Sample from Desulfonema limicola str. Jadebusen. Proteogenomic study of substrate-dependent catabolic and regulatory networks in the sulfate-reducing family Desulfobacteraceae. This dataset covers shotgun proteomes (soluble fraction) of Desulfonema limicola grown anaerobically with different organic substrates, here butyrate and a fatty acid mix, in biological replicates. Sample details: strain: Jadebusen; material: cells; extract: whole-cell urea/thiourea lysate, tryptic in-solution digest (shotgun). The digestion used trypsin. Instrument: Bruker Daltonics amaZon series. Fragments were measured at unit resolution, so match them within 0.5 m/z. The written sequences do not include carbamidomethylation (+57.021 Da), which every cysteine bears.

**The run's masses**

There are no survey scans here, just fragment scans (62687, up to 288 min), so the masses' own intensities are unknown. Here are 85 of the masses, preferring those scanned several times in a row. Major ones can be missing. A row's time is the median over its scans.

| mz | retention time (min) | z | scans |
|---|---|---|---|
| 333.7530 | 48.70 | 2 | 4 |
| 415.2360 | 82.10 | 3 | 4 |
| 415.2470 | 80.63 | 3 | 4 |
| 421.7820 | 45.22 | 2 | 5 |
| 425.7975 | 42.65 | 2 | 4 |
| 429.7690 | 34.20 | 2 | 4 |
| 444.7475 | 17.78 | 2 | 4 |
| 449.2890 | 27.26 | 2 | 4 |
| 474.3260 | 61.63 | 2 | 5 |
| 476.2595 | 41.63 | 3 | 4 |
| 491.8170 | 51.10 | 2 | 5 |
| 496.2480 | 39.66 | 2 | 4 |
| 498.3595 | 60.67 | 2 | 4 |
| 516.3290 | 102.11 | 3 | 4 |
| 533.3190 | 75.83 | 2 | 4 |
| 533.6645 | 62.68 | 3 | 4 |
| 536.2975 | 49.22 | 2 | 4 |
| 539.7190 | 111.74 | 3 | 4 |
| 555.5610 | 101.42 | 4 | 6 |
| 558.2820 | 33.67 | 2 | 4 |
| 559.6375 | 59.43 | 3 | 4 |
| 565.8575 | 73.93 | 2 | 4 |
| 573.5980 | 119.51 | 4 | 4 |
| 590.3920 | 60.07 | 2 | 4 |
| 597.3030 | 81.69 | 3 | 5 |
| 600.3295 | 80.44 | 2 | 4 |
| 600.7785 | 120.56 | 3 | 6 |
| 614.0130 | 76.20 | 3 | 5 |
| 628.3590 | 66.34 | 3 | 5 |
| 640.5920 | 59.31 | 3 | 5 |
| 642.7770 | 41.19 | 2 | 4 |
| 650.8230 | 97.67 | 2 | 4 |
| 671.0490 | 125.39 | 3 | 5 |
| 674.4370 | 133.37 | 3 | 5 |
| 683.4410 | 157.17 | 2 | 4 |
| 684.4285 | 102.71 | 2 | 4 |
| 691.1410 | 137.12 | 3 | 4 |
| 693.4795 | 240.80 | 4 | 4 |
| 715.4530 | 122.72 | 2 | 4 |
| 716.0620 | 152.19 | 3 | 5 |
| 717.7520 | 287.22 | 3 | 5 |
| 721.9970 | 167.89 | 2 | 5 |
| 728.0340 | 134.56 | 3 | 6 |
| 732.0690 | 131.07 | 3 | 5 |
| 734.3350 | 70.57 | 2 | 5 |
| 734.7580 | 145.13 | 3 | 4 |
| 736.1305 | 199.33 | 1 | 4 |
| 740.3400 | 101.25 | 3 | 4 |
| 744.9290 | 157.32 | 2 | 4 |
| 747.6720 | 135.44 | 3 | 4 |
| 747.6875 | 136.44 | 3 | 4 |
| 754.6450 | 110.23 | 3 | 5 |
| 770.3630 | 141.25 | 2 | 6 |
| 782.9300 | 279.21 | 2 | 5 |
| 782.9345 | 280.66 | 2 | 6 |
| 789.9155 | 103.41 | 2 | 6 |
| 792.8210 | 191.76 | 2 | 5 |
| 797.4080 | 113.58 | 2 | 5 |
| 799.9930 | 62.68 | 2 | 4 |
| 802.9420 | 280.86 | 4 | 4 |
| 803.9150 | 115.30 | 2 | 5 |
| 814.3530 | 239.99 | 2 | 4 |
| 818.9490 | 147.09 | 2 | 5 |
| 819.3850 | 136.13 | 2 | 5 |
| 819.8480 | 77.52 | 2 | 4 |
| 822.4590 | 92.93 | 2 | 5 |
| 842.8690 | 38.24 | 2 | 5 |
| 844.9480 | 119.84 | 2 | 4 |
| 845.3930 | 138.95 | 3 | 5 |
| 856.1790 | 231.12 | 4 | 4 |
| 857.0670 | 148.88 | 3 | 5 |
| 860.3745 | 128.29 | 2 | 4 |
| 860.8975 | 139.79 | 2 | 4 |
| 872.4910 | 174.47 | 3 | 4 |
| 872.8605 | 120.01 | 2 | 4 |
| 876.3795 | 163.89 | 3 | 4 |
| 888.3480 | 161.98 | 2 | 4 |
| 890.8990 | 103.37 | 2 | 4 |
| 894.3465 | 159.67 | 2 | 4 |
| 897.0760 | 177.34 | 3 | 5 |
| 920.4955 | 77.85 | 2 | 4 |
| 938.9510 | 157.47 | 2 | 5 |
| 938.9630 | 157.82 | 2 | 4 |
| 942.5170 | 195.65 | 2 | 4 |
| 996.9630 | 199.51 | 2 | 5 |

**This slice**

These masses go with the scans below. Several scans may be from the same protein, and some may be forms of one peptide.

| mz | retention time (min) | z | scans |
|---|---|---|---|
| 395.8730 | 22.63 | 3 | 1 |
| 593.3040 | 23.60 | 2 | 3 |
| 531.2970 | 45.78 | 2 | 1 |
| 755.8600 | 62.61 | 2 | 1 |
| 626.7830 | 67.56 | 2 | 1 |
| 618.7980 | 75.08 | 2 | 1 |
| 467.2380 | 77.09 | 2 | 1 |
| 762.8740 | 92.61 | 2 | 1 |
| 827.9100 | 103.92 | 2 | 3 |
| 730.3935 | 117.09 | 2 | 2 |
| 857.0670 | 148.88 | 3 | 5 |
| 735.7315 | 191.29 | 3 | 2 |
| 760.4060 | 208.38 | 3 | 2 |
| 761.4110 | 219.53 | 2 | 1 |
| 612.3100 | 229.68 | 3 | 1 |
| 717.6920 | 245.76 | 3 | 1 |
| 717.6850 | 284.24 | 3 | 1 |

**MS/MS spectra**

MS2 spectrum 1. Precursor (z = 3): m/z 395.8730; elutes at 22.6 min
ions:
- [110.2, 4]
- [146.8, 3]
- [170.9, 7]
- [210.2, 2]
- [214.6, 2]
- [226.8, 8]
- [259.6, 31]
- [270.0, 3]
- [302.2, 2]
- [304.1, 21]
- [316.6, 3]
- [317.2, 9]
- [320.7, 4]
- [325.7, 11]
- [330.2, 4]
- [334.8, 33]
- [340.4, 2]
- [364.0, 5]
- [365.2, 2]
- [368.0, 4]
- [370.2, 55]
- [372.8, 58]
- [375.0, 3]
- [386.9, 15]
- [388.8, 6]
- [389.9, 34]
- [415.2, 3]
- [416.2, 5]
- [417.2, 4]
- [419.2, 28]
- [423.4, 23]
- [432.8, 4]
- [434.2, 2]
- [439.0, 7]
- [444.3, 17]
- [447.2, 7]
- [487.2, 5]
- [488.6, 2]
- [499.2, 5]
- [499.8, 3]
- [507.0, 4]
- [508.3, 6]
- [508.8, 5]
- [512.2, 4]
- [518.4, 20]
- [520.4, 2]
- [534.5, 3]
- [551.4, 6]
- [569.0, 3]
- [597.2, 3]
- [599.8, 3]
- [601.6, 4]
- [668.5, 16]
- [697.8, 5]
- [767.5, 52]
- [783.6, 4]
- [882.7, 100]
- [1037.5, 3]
Match: AVRDPEVDER
P(correct): 0.99
Source protein: Adenylylsulfate reductase, subunit alpha (aprA, A0A975GFM6)
Explained peaks:
- 882.7: b8
- 372.8: y6^2
- 767.5: b7
- 389.9: prec-H2O^3
- 334.8: b6^2
- 259.6: y4^2
- 419.2: y3
- 304.1: y2
- 518.4: y4
- 668.5: b6
- 325.7: b6-H2O^2
- 508.3: y8^2

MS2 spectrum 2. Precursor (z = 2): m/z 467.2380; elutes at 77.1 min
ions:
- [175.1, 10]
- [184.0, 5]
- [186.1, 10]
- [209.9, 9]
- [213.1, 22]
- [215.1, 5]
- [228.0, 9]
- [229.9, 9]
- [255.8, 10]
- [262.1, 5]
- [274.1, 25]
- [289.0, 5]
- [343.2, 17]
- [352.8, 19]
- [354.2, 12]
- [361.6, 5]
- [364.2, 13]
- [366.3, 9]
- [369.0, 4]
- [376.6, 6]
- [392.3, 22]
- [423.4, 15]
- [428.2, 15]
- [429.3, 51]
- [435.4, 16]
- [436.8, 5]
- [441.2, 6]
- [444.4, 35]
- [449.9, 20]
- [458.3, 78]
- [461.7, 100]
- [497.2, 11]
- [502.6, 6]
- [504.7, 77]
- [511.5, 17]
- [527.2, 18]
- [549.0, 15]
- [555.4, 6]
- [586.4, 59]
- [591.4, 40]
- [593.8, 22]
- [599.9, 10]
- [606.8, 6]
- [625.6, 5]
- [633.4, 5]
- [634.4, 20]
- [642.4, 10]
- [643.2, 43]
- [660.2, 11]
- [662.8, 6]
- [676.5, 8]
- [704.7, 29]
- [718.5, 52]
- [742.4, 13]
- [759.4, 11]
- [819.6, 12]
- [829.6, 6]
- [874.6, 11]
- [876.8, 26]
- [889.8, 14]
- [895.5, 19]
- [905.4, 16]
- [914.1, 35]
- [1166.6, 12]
Match: NDLM(+15.99)GLVR
P(correct): 0.99
Source protein: Adenylylsulfate reductase, subunit alpha (aprA, A0A975GFM6)
Explained peaks:
- 458.3: prec-H2O^2
- 591.4: y5
- 444.4: y4
- 274.1: y2
- 213.1: b2-NH3
- 352.8: y6^2
- 343.2: b3
- 742.4: b7-NH3
- 819.6: y7
- 660.2: b6
- 759.4: b7
- 175.1: y1
- 642.4: b6-H2O
- 229.9: b2

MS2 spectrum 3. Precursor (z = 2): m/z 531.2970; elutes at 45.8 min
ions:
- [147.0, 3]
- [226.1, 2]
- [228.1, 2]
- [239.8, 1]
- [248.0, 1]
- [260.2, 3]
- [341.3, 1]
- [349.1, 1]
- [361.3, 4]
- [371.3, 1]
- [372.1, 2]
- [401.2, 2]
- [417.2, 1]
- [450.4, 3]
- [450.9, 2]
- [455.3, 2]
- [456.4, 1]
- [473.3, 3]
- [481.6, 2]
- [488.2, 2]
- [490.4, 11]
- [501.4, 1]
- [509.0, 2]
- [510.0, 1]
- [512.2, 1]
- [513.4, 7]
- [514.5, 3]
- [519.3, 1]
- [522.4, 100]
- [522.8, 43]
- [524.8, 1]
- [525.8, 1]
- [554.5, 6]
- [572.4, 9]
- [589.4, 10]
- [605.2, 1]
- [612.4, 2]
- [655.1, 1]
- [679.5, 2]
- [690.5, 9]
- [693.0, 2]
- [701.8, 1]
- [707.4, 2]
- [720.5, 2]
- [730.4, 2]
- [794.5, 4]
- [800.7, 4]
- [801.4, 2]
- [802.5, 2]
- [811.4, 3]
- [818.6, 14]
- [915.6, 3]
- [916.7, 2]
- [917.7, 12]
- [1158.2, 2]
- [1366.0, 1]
Match: GSVQTVETLK
P(correct): 0.99
Source protein: Carboxy-terminal-processing protease (ctpA, A0A975BC75)
Explained peaks:
- 522.4: prec-H2O^2
- 818.6: y7
- 917.7: y8
- 490.4: y4
- 589.4: y5
- 690.5: y6
- 572.4: b6
- 554.5: b6-H2O
- 800.7: y7-H2O
- 361.3: y3
- 915.6: b9
- 473.3: b5
- 260.2: y2
- 450.4: y8-H2O^2
- 226.1: b3-H2O
- 916.7: b9+i
- 455.3: b5-H2O

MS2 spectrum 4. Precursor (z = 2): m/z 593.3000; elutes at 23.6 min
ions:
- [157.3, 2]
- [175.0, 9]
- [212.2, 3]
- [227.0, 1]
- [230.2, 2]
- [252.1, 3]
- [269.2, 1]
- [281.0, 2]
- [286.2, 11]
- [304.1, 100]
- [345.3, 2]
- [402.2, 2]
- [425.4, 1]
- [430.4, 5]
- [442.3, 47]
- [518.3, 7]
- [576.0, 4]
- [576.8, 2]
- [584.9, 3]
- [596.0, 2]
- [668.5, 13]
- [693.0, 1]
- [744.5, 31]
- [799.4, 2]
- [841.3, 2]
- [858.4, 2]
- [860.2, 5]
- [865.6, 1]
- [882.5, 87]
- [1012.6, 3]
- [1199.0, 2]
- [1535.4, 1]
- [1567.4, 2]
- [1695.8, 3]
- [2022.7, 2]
The same neutral mass as scan 1, at another charge. Shared peaks include that scan's b6, b8, y2 and y4.
Match: AVRDPEVDER
P(correct): 0.99
Source protein: Adenylylsulfate reductase, subunit alpha (aprA, A0A975GFM6)
Explained peaks:
- 304.1: y2
- 882.5: b8
- 442.3: b4
- 744.5: y6
- 668.5: b6
- 286.2: y2-H2O
- 175.0: y1
- 518.3: y4
- 430.4: y7^2
- 402.2: y3-NH3

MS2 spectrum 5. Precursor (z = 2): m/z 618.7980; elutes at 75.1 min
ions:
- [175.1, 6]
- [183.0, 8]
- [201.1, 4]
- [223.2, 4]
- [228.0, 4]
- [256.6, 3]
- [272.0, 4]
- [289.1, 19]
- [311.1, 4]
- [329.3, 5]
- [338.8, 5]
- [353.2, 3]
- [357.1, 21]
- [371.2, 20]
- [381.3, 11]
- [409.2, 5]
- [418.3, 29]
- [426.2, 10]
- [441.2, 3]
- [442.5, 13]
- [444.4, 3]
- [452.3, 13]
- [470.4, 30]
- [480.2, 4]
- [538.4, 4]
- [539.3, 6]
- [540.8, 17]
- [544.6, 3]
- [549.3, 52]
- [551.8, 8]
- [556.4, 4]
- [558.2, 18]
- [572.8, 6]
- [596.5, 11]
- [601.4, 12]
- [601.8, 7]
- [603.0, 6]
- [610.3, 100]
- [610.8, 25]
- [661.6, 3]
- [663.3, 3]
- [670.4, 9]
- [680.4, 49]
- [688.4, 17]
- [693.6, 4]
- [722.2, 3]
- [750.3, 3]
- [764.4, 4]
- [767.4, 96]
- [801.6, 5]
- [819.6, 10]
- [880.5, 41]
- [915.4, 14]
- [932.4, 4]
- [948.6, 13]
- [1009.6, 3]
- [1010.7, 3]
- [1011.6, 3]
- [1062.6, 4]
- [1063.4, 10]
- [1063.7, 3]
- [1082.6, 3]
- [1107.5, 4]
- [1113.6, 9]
Match: VGAELSMMENR
P(correct): 0.99
Source protein: Adenylylsulfate reductase, subunit alpha (aprA, A0A975GFM6)
Explained peaks:
- 767.4: y6
- 549.3: y4
- 680.4: y5
- 880.5: y7
- 470.4: b5
- 418.3: y3
- 357.1: b4
- 289.1: y2
- 688.4: b7
- 540.8: y9^2
- 452.3: b5-H2O
- 948.6: b9
- 442.5: a5
- 819.6: b8
- 1063.4: y9-NH3
- 670.4: b7-H2O
- 539.3: b6-H2O
- 175.1: y1
- 329.3: a4
- 228.0: b3
- 750.3: y6-NH3
- 663.3: y5-NH3
- 1009.6: y8

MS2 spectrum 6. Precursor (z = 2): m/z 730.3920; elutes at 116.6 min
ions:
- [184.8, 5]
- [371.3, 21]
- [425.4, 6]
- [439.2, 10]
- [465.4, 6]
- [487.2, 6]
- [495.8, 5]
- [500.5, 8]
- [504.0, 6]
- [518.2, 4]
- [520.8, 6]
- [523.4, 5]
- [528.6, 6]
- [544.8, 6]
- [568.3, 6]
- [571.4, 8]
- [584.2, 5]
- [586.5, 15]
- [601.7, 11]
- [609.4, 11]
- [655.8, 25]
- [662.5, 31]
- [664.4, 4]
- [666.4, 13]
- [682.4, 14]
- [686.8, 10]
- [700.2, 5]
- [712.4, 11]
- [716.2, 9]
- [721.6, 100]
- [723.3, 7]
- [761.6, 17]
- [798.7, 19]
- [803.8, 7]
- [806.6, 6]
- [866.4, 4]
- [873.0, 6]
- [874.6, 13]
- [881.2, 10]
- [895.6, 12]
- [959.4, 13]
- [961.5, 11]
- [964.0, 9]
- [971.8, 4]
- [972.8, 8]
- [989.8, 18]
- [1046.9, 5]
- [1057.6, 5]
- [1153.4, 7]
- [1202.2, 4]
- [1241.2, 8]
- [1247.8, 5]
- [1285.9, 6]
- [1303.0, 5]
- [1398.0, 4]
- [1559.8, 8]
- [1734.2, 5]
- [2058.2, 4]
Match: EELVDLVYKPVR
P(correct): 0.99
Source protein: Adenylylsulfate reductase, subunit alpha (aprA, A0A975GFM6)
Explained peaks:
- 721.6: prec-H2O^2
- 662.5: y5
- 371.3: y3
- 798.7: b7
- 989.8: y8
- 761.6: y6
- 586.5: b5
- 874.6: y7
- 601.7: y10^2
- 961.5: b8
- 972.8: y8-NH3
- 1285.9: b11
- 568.3: b5-H2O
- 971.8: y8-H2O

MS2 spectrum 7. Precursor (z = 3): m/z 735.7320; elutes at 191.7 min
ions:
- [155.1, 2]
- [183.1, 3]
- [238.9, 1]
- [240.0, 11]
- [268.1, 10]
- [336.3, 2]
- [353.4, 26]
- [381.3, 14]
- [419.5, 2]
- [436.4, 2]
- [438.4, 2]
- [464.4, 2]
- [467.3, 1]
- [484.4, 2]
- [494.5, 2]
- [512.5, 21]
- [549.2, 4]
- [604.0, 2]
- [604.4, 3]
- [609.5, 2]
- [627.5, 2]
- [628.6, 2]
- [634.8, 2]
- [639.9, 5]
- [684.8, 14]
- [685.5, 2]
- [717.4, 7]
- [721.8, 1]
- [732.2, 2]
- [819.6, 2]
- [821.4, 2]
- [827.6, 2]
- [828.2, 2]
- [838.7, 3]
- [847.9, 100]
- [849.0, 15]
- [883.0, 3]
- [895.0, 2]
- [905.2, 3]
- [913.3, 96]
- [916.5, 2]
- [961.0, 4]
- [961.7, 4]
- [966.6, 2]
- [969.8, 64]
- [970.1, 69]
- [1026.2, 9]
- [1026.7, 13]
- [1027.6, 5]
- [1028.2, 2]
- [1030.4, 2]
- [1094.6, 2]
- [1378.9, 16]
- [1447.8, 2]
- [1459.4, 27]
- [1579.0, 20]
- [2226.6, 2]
Match: GPILMDTVTALATLGETMDKK
P(correct): 0.90
Source protein: Adenylylsulfate reductase, subunit alpha (aprA, A0A975GFM6)
Explained peaks:
- 847.9: y16^2
- 913.3: y17^2
- 969.8: y18^2
- 353.4: a4
- 512.5: b5
- 1579.0: y15
- 1378.9: y13
- 381.3: b4
- 684.8: y19^3
- 268.1: b3
- 1026.2: y19^2
- 838.7: y16-H2O^2
- 827.6: b8
- 627.5: b6
- 155.1: b2

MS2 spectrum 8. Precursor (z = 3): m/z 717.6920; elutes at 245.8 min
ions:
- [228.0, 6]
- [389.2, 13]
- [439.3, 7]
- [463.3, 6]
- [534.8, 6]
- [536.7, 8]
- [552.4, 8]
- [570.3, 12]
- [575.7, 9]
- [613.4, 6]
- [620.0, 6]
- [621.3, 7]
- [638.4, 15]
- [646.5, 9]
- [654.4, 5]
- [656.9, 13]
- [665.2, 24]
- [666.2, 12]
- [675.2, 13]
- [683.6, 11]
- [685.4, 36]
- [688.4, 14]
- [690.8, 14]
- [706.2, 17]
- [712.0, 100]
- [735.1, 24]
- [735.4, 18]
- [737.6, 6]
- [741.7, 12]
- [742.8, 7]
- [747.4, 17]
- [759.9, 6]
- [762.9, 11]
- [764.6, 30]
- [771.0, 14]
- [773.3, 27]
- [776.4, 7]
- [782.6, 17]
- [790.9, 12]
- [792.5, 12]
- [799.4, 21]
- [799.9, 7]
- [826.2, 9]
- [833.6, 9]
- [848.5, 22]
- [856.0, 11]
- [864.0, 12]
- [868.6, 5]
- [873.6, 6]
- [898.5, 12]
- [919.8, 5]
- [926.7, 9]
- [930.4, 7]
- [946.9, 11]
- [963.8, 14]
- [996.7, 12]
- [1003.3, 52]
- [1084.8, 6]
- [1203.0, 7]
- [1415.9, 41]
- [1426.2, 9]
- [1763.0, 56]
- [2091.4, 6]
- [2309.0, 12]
Match: EVDILIVGGGMAACGTAFEIK
P(correct): 0.90
Source protein: Adenylylsulfate reductase, subunit alpha (aprA, A0A975GFM6)
Explained peaks:
- 712.0: prec-H2O^3
- 1763.0: b18
- 1003.3: b20^2
- 685.4: y14^2
- 773.3: b16^2
- 735.1: y15^2
- 799.4: b17-H2O^2
- 782.6: b7
- 747.4: y7-H2O
- 656.9: y13^2
- 389.2: y3
- 996.7: y9
- 570.3: b5
- 683.6: b6
- 946.9: b19^2
- 552.4: b5-H2O
- 439.3: b4-H2O
- 463.3: y8^2
- 1084.8: b11
- 868.6: a9

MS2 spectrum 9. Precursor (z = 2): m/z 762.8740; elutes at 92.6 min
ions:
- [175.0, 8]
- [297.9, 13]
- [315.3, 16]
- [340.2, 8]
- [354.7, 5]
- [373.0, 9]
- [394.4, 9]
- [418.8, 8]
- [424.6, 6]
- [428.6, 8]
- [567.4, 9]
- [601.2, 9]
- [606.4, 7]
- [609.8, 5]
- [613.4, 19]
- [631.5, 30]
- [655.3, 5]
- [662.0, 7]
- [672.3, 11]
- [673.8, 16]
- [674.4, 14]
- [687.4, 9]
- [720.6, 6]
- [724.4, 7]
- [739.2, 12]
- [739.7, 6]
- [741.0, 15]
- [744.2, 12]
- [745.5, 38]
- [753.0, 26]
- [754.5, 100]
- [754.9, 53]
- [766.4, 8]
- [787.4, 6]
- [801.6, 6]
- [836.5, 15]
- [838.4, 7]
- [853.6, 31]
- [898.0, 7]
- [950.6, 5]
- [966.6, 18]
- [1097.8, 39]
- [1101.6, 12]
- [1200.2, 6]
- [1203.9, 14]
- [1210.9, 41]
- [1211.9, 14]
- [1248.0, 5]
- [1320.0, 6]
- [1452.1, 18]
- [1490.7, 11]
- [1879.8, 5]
Match: WQIMINGESYKR
P(correct): 0.99
Source protein: Adenylylsulfate reductase, subunit alpha (aprA, A0A975GFM6)
Explained peaks:
- 1210.9: y10
- 1097.8: y9
- 853.6: y7
- 966.6: y8
- 315.3: b2
- 836.5: y7-NH3
- 1211.9: y10+i
- 739.2: y6
- 672.3: b5
- 175.0: y1
- 655.3: b5-NH3

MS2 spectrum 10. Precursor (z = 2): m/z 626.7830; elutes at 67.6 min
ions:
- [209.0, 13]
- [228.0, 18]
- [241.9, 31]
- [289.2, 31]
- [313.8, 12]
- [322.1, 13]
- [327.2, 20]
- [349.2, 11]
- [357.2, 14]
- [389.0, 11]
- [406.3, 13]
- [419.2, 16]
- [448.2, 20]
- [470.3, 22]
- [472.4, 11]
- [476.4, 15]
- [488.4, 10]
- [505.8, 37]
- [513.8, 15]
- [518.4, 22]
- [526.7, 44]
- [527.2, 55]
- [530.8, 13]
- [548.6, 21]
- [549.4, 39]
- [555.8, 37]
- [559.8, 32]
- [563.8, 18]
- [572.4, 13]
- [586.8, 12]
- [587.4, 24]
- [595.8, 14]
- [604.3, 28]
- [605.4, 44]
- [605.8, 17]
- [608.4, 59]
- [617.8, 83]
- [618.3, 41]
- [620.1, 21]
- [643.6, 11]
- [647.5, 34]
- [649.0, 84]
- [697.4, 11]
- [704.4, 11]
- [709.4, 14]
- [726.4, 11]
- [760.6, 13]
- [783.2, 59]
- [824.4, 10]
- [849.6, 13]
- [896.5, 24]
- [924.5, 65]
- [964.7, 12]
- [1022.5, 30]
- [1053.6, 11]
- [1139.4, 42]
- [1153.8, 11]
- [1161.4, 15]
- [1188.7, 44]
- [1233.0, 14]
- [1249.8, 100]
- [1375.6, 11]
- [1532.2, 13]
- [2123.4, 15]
Relative to scan 5, this peptide measures about 15.97 Da heavier. The peaks in common include that scan's b4, b5, y2 and y4. Shifted by that mass: scan 5's b7 to 704.4, y6 to 783.2, y7 to 896.5.
Match: VGAELSM(+15.99)MENR
P(correct): 0.98
Source protein: Adenylylsulfate reductase, subunit alpha (aprA, A0A975GFM6)
Explained peaks:
- 617.8: prec-H2O^2
- 783.2: y6
- 549.4: y4
- 289.2: y2
- 896.5: y7
- 470.3: b5
- 357.2: b4
- 704.4: b7

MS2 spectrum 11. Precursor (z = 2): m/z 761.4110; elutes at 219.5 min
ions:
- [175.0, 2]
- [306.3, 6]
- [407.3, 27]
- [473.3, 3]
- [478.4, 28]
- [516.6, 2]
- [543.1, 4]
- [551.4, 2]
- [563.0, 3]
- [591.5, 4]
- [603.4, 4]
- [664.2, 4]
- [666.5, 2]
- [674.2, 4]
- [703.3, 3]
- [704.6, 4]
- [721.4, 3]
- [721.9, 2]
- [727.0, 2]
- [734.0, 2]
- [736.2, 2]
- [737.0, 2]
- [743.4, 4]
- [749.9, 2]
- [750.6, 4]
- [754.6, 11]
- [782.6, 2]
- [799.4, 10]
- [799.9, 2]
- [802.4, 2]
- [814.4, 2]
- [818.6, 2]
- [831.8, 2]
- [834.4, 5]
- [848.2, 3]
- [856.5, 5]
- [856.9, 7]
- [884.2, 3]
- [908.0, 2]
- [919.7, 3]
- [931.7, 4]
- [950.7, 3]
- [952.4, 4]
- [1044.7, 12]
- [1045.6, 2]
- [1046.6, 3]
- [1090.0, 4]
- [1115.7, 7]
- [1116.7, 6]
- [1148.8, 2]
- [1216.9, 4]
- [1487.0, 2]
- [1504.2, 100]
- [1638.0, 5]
Match: MLEVVMDLLATMR
P(correct): 0.99
Source protein: Adenylylsulfate reductase, subunit alpha (aprA, A0A975GFM6)
Explained peaks:
- 478.4: y4
- 407.3: y3
- 1044.7: b9
- 1115.7: b10
- 306.3: y2
- 1216.9: b11
- 704.6: y6
- 931.7: b8
- 591.5: y5
- 473.3: b4
- 950.7: y8
- 1045.6: b9+i
- 818.6: b7
- 1148.8: y10

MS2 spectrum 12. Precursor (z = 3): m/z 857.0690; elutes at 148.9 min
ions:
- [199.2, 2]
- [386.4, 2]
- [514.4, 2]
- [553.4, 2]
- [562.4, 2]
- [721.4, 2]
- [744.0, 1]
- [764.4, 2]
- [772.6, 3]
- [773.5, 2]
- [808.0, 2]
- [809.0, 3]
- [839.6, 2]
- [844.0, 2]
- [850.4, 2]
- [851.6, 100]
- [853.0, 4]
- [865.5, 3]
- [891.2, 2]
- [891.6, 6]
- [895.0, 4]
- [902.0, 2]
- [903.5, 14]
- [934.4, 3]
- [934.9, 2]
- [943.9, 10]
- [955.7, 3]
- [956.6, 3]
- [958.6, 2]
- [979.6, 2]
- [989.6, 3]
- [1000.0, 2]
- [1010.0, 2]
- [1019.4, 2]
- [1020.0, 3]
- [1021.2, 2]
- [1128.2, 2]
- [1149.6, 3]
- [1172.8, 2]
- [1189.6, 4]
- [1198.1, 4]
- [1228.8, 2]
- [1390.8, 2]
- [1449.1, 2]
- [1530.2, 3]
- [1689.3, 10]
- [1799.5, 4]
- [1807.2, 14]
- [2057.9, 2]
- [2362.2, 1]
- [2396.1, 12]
Match: SGAVAQGLSAINTYIGSNTPDDYVR
P(correct): 0.90
Source protein: Adenylylsulfate reductase, subunit alpha (aprA, A0A975GFM6)
Explained peaks:
- 903.5: b19^2
- 943.9: y17^2
- 1198.1: b24^2
- 853.0: b18^2
- 934.4: y17-H2O^2
- 865.5: y7
- 955.7: b11
- 514.4: b6
- 844.0: b18-H2O^2
- 764.4: y6
- 562.4: y10^2
- 1000.0: y18^2
- 199.2: b3-NH3
- 386.4: b5
- 979.6: y8

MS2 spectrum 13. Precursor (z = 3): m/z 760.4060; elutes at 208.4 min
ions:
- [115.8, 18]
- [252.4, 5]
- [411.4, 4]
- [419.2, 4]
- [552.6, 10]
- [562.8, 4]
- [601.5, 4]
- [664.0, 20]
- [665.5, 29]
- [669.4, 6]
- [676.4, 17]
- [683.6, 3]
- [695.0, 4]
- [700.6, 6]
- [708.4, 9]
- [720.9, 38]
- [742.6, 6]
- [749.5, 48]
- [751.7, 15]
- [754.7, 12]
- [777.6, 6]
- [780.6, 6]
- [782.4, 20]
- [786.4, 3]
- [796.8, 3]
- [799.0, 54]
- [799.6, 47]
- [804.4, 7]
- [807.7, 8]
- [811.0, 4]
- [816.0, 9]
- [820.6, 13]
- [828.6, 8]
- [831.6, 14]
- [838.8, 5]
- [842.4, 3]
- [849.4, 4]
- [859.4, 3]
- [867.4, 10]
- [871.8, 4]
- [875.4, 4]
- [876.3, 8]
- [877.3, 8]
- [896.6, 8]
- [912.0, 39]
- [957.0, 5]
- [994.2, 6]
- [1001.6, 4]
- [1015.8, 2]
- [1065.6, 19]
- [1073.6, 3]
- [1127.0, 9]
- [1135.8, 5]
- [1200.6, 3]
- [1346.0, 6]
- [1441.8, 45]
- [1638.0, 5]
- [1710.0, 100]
Compared with scan 8, the neutral mass is about 128.14 Da heavier. Shared peaks include scan 8's b7. Shifted by that mass, divided by the ion's charge: scan 8's y13^2 to 720.9 (y14^2 here), y14^2 to 749.5 (y15^2 here), y15^2 to 799.0 (y16^2 here).
Match: EVDILIVGGGMAACGTAFEIKK
P(correct): 0.90
Source protein: Adenylylsulfate reductase, subunit alpha (aprA, A0A975GFM6)
Explained peaks:
- 1710.0: y17
- 799.0: y16^2
- 749.5: y15^2
- 912.0: y18^2
- 720.9: y14^2
- 665.5: b6-H2O
- 782.4: b7
- 664.0: y12^2
- 754.7: prec-H2O^3
- 896.6: b9
- 994.2: b20-H2O^2
- 562.8: y10^2
- 875.4: y8-H2O

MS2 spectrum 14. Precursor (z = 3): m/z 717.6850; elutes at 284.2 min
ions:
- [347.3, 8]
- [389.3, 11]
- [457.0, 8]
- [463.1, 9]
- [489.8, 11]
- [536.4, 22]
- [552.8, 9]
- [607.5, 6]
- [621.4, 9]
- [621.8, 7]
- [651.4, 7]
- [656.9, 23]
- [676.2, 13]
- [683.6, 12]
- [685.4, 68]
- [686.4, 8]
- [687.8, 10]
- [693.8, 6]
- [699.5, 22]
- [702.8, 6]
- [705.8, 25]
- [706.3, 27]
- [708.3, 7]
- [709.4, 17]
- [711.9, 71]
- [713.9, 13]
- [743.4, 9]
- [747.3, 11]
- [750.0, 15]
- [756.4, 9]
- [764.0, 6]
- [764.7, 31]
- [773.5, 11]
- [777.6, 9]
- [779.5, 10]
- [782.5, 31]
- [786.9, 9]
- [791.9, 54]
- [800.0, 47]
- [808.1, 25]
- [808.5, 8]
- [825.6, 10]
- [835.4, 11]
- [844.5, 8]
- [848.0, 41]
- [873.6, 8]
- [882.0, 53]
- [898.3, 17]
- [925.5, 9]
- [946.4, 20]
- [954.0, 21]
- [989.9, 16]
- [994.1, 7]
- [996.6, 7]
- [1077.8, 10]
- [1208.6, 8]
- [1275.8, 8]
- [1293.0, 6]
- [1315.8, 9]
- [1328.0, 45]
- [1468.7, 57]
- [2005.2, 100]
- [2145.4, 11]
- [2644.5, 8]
Same precursor as scan 8, but 38 min later. Recurring here: that scan's b6, b7, b19^2, y3, y9, y13^2 and y14^2.
Match: EVDILIVGGGMAACGTAFEIK
P(correct): 0.99
Source protein: Adenylylsulfate reductase, subunit alpha (aprA, A0A975GFM6)
Explained peaks:
- 2005.2: b20
- 711.9: prec-H2O^3
- 685.4: y14^2
- 1468.7: y15
- 882.0: b18^2
- 848.0: y17^2
- 782.5: b7
- 656.9: y13^2
- 536.4: y4
- 946.4: b19^2
- 683.6: b6
- 389.3: y3
- 925.5: y8
- 808.5: b17^2
- 1208.6: b13-H2O
- 996.6: y9
- 708.3: y6
- 994.1: b20-H2O^2
- 693.8: b14^2
- 607.5: y5
- 764.0: b16-H2O^2

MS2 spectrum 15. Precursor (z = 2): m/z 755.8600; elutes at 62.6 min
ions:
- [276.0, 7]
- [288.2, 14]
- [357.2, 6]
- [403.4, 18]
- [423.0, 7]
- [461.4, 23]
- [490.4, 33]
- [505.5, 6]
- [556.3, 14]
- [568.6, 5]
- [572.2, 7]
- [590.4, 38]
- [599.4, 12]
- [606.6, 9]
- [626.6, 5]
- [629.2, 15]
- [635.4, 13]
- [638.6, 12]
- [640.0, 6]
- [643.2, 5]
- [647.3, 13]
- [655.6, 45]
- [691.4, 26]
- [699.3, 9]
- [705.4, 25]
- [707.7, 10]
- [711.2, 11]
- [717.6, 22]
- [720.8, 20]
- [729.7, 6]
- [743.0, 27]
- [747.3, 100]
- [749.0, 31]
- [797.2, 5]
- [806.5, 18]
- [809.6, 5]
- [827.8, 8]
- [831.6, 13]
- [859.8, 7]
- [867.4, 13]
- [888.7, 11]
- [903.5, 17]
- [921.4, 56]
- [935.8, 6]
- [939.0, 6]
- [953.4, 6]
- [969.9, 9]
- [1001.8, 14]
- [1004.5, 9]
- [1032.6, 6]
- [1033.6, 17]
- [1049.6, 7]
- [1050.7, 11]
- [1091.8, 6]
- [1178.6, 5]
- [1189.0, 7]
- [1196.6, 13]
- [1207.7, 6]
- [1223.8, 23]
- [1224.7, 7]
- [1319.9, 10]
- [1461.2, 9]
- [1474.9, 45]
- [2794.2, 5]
Match: ISNFQDNTTSDLR
P(correct): 0.99
Source protein: Carboxy-terminal-processing protease (ctpA, A0A975BC75)
Explained peaks:
- 747.3: prec-H2O^2
- 921.4: y8
- 655.6: y11^2
- 590.4: b5
- 490.4: y4
- 705.4: b6
- 1223.8: b11
- 461.4: y8^2
- 403.4: y3
- 806.5: y7
- 903.5: b8-NH3 or y8-H2O
- 288.2: y2
- 1196.6: y10
- 699.3: y12^2
- 1004.5: b9-NH3
- 1049.6: y9
- 1224.7: b11+i
- 572.2: b5-H2O
- 1091.8: b10-NH3
- 1032.6: y9-NH3
- 1178.6: y10-H2O

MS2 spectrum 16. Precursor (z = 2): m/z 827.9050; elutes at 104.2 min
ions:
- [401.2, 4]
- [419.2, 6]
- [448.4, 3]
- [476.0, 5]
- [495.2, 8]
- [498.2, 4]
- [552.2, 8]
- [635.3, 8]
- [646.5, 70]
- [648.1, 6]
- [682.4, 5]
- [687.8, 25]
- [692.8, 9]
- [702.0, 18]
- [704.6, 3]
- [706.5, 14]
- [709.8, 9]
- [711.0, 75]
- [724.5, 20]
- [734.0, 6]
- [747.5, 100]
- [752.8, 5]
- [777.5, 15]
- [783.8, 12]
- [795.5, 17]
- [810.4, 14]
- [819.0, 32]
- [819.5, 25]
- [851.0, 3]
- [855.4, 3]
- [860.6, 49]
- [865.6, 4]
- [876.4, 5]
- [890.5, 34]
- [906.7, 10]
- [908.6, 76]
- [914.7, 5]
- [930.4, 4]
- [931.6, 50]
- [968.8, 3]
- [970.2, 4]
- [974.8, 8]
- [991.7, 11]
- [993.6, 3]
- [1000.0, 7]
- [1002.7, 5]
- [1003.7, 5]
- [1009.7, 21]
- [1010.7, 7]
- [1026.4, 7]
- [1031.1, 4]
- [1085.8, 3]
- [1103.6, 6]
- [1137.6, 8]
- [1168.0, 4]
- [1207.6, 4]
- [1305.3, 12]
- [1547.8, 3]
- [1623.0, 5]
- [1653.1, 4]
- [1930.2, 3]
Match: YAPYGTAAITPTCLR
P(correct): 0.99
Source protein: Adenylylsulfate reductase, subunit alpha (aprA, A0A975GFM6)
Explained peaks:
- 747.5: y6
- 908.6: b9
- 711.0: y13^2
- 646.5: y5
- 931.6: y8
- 860.6: y7
- 890.5: b9-H2O
- 819.0: prec-H2O^2
- 1009.7: b10
- 724.5: b7
- 702.0: y13-H2O^2
- 795.5: b8
- 777.5: b8-H2O
- 706.5: b7-H2O
- 991.7: b10-H2O
- 552.2: b5
- 635.3: b6-H2O
- 495.2: b4
- 1010.7: b10+i
- 1103.6: y10
- 914.7: y8-NH3
- 1002.7: y9
- 1207.6: b12
- 1085.8: y10-H2O
- 448.4: y3

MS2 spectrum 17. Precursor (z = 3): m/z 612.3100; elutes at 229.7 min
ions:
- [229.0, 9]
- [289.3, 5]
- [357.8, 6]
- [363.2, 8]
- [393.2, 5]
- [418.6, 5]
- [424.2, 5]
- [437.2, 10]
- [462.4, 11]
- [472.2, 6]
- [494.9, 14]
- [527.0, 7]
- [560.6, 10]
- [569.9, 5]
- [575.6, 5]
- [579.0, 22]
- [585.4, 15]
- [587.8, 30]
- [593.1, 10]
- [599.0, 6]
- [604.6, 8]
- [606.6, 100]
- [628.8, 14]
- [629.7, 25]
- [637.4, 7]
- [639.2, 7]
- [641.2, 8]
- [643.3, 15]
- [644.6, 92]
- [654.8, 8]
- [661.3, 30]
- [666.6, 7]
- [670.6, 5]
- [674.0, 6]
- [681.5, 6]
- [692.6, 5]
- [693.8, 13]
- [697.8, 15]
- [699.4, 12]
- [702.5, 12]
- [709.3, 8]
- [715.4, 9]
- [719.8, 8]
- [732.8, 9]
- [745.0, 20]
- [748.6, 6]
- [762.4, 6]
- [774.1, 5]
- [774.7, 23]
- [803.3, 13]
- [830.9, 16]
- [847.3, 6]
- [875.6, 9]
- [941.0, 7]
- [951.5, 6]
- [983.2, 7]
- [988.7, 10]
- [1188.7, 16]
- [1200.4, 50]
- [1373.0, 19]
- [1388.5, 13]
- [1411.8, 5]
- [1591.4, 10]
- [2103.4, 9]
Match: CFIVELLLDANEENR
P(correct): 0.99
Source protein: Adenylylsulfate reductase, subunit alpha (aprA, A0A975GFM6)
Explained peaks:
- 606.6: prec-H2O^3
- 644.6: b11^2
- 587.8: b10^2
- 661.3: y5
- 579.0: b10-H2O^2
- 830.9: b14^2
- 643.3: y5-H2O
- 494.9: b8^2
- 988.7: b8
- 875.6: b7
- 715.4: y6-NH3
- 709.3: b12^2
- 847.3: y7
- 762.4: b6
- 393.2: a3
- 289.3: y2
- 774.1: b13^2
- 424.2: y7^2

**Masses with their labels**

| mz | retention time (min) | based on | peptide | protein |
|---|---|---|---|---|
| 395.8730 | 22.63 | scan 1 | AVRDPEVDER | aprA |
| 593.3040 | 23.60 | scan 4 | AVRDPEVDER | aprA |
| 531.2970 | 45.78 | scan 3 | GSVQTVETLK | ctpA |
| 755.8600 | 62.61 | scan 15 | ISNFQDNTTSDLR | ctpA |
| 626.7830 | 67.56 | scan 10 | VGAELSM(+15.99)MENR | aprA |
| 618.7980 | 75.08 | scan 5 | VGAELSMMENR | aprA |
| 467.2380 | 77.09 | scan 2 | NDLM(+15.99)GLVR | aprA |
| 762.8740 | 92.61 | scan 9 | WQIMINGESYKR | aprA |
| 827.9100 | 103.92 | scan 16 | YAPYGTAAITPTCLR | aprA |
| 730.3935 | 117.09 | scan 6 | EELVDLVYKPVR | aprA |
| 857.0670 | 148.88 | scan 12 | SGAVAQGLSAINTYIGSNTPDDYVR | aprA |
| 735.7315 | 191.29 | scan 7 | GPILMDTVTALATLGETMDKK | aprA |
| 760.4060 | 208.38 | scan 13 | EVDILIVGGGMAACGTAFEIKK | aprA |
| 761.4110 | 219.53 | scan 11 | MLEVVMDLLATMR | aprA |
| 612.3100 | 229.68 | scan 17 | CFIVELLLDANEENR | aprA |
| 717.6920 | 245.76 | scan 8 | EVDILIVGGGMAACGTAFEIK | aprA |
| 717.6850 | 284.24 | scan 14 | EVDILIVGGGMAACGTAFEIK | aprA |

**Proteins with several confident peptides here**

- Scans 1, 2, 4, 5, 6, 7, 8, 9, 10, 11, 12, 13, 14, 16 and 17: 12 peptides of Adenylylsulfate reductase, subunit alpha (aprA, A0A975GFM6). These scans cover residues 13-44, 62-86, 90-97, 155-166, 185-199, 261-271, 316-330, 343-363, 498-509 and 558-570 of its 657 residues.
- Scans 3 and 15: 2 peptides of Carboxy-terminal-processing protease (ctpA, A0A975BC75). These scans cover residues 206-218 and 325-334 of its 455 residues.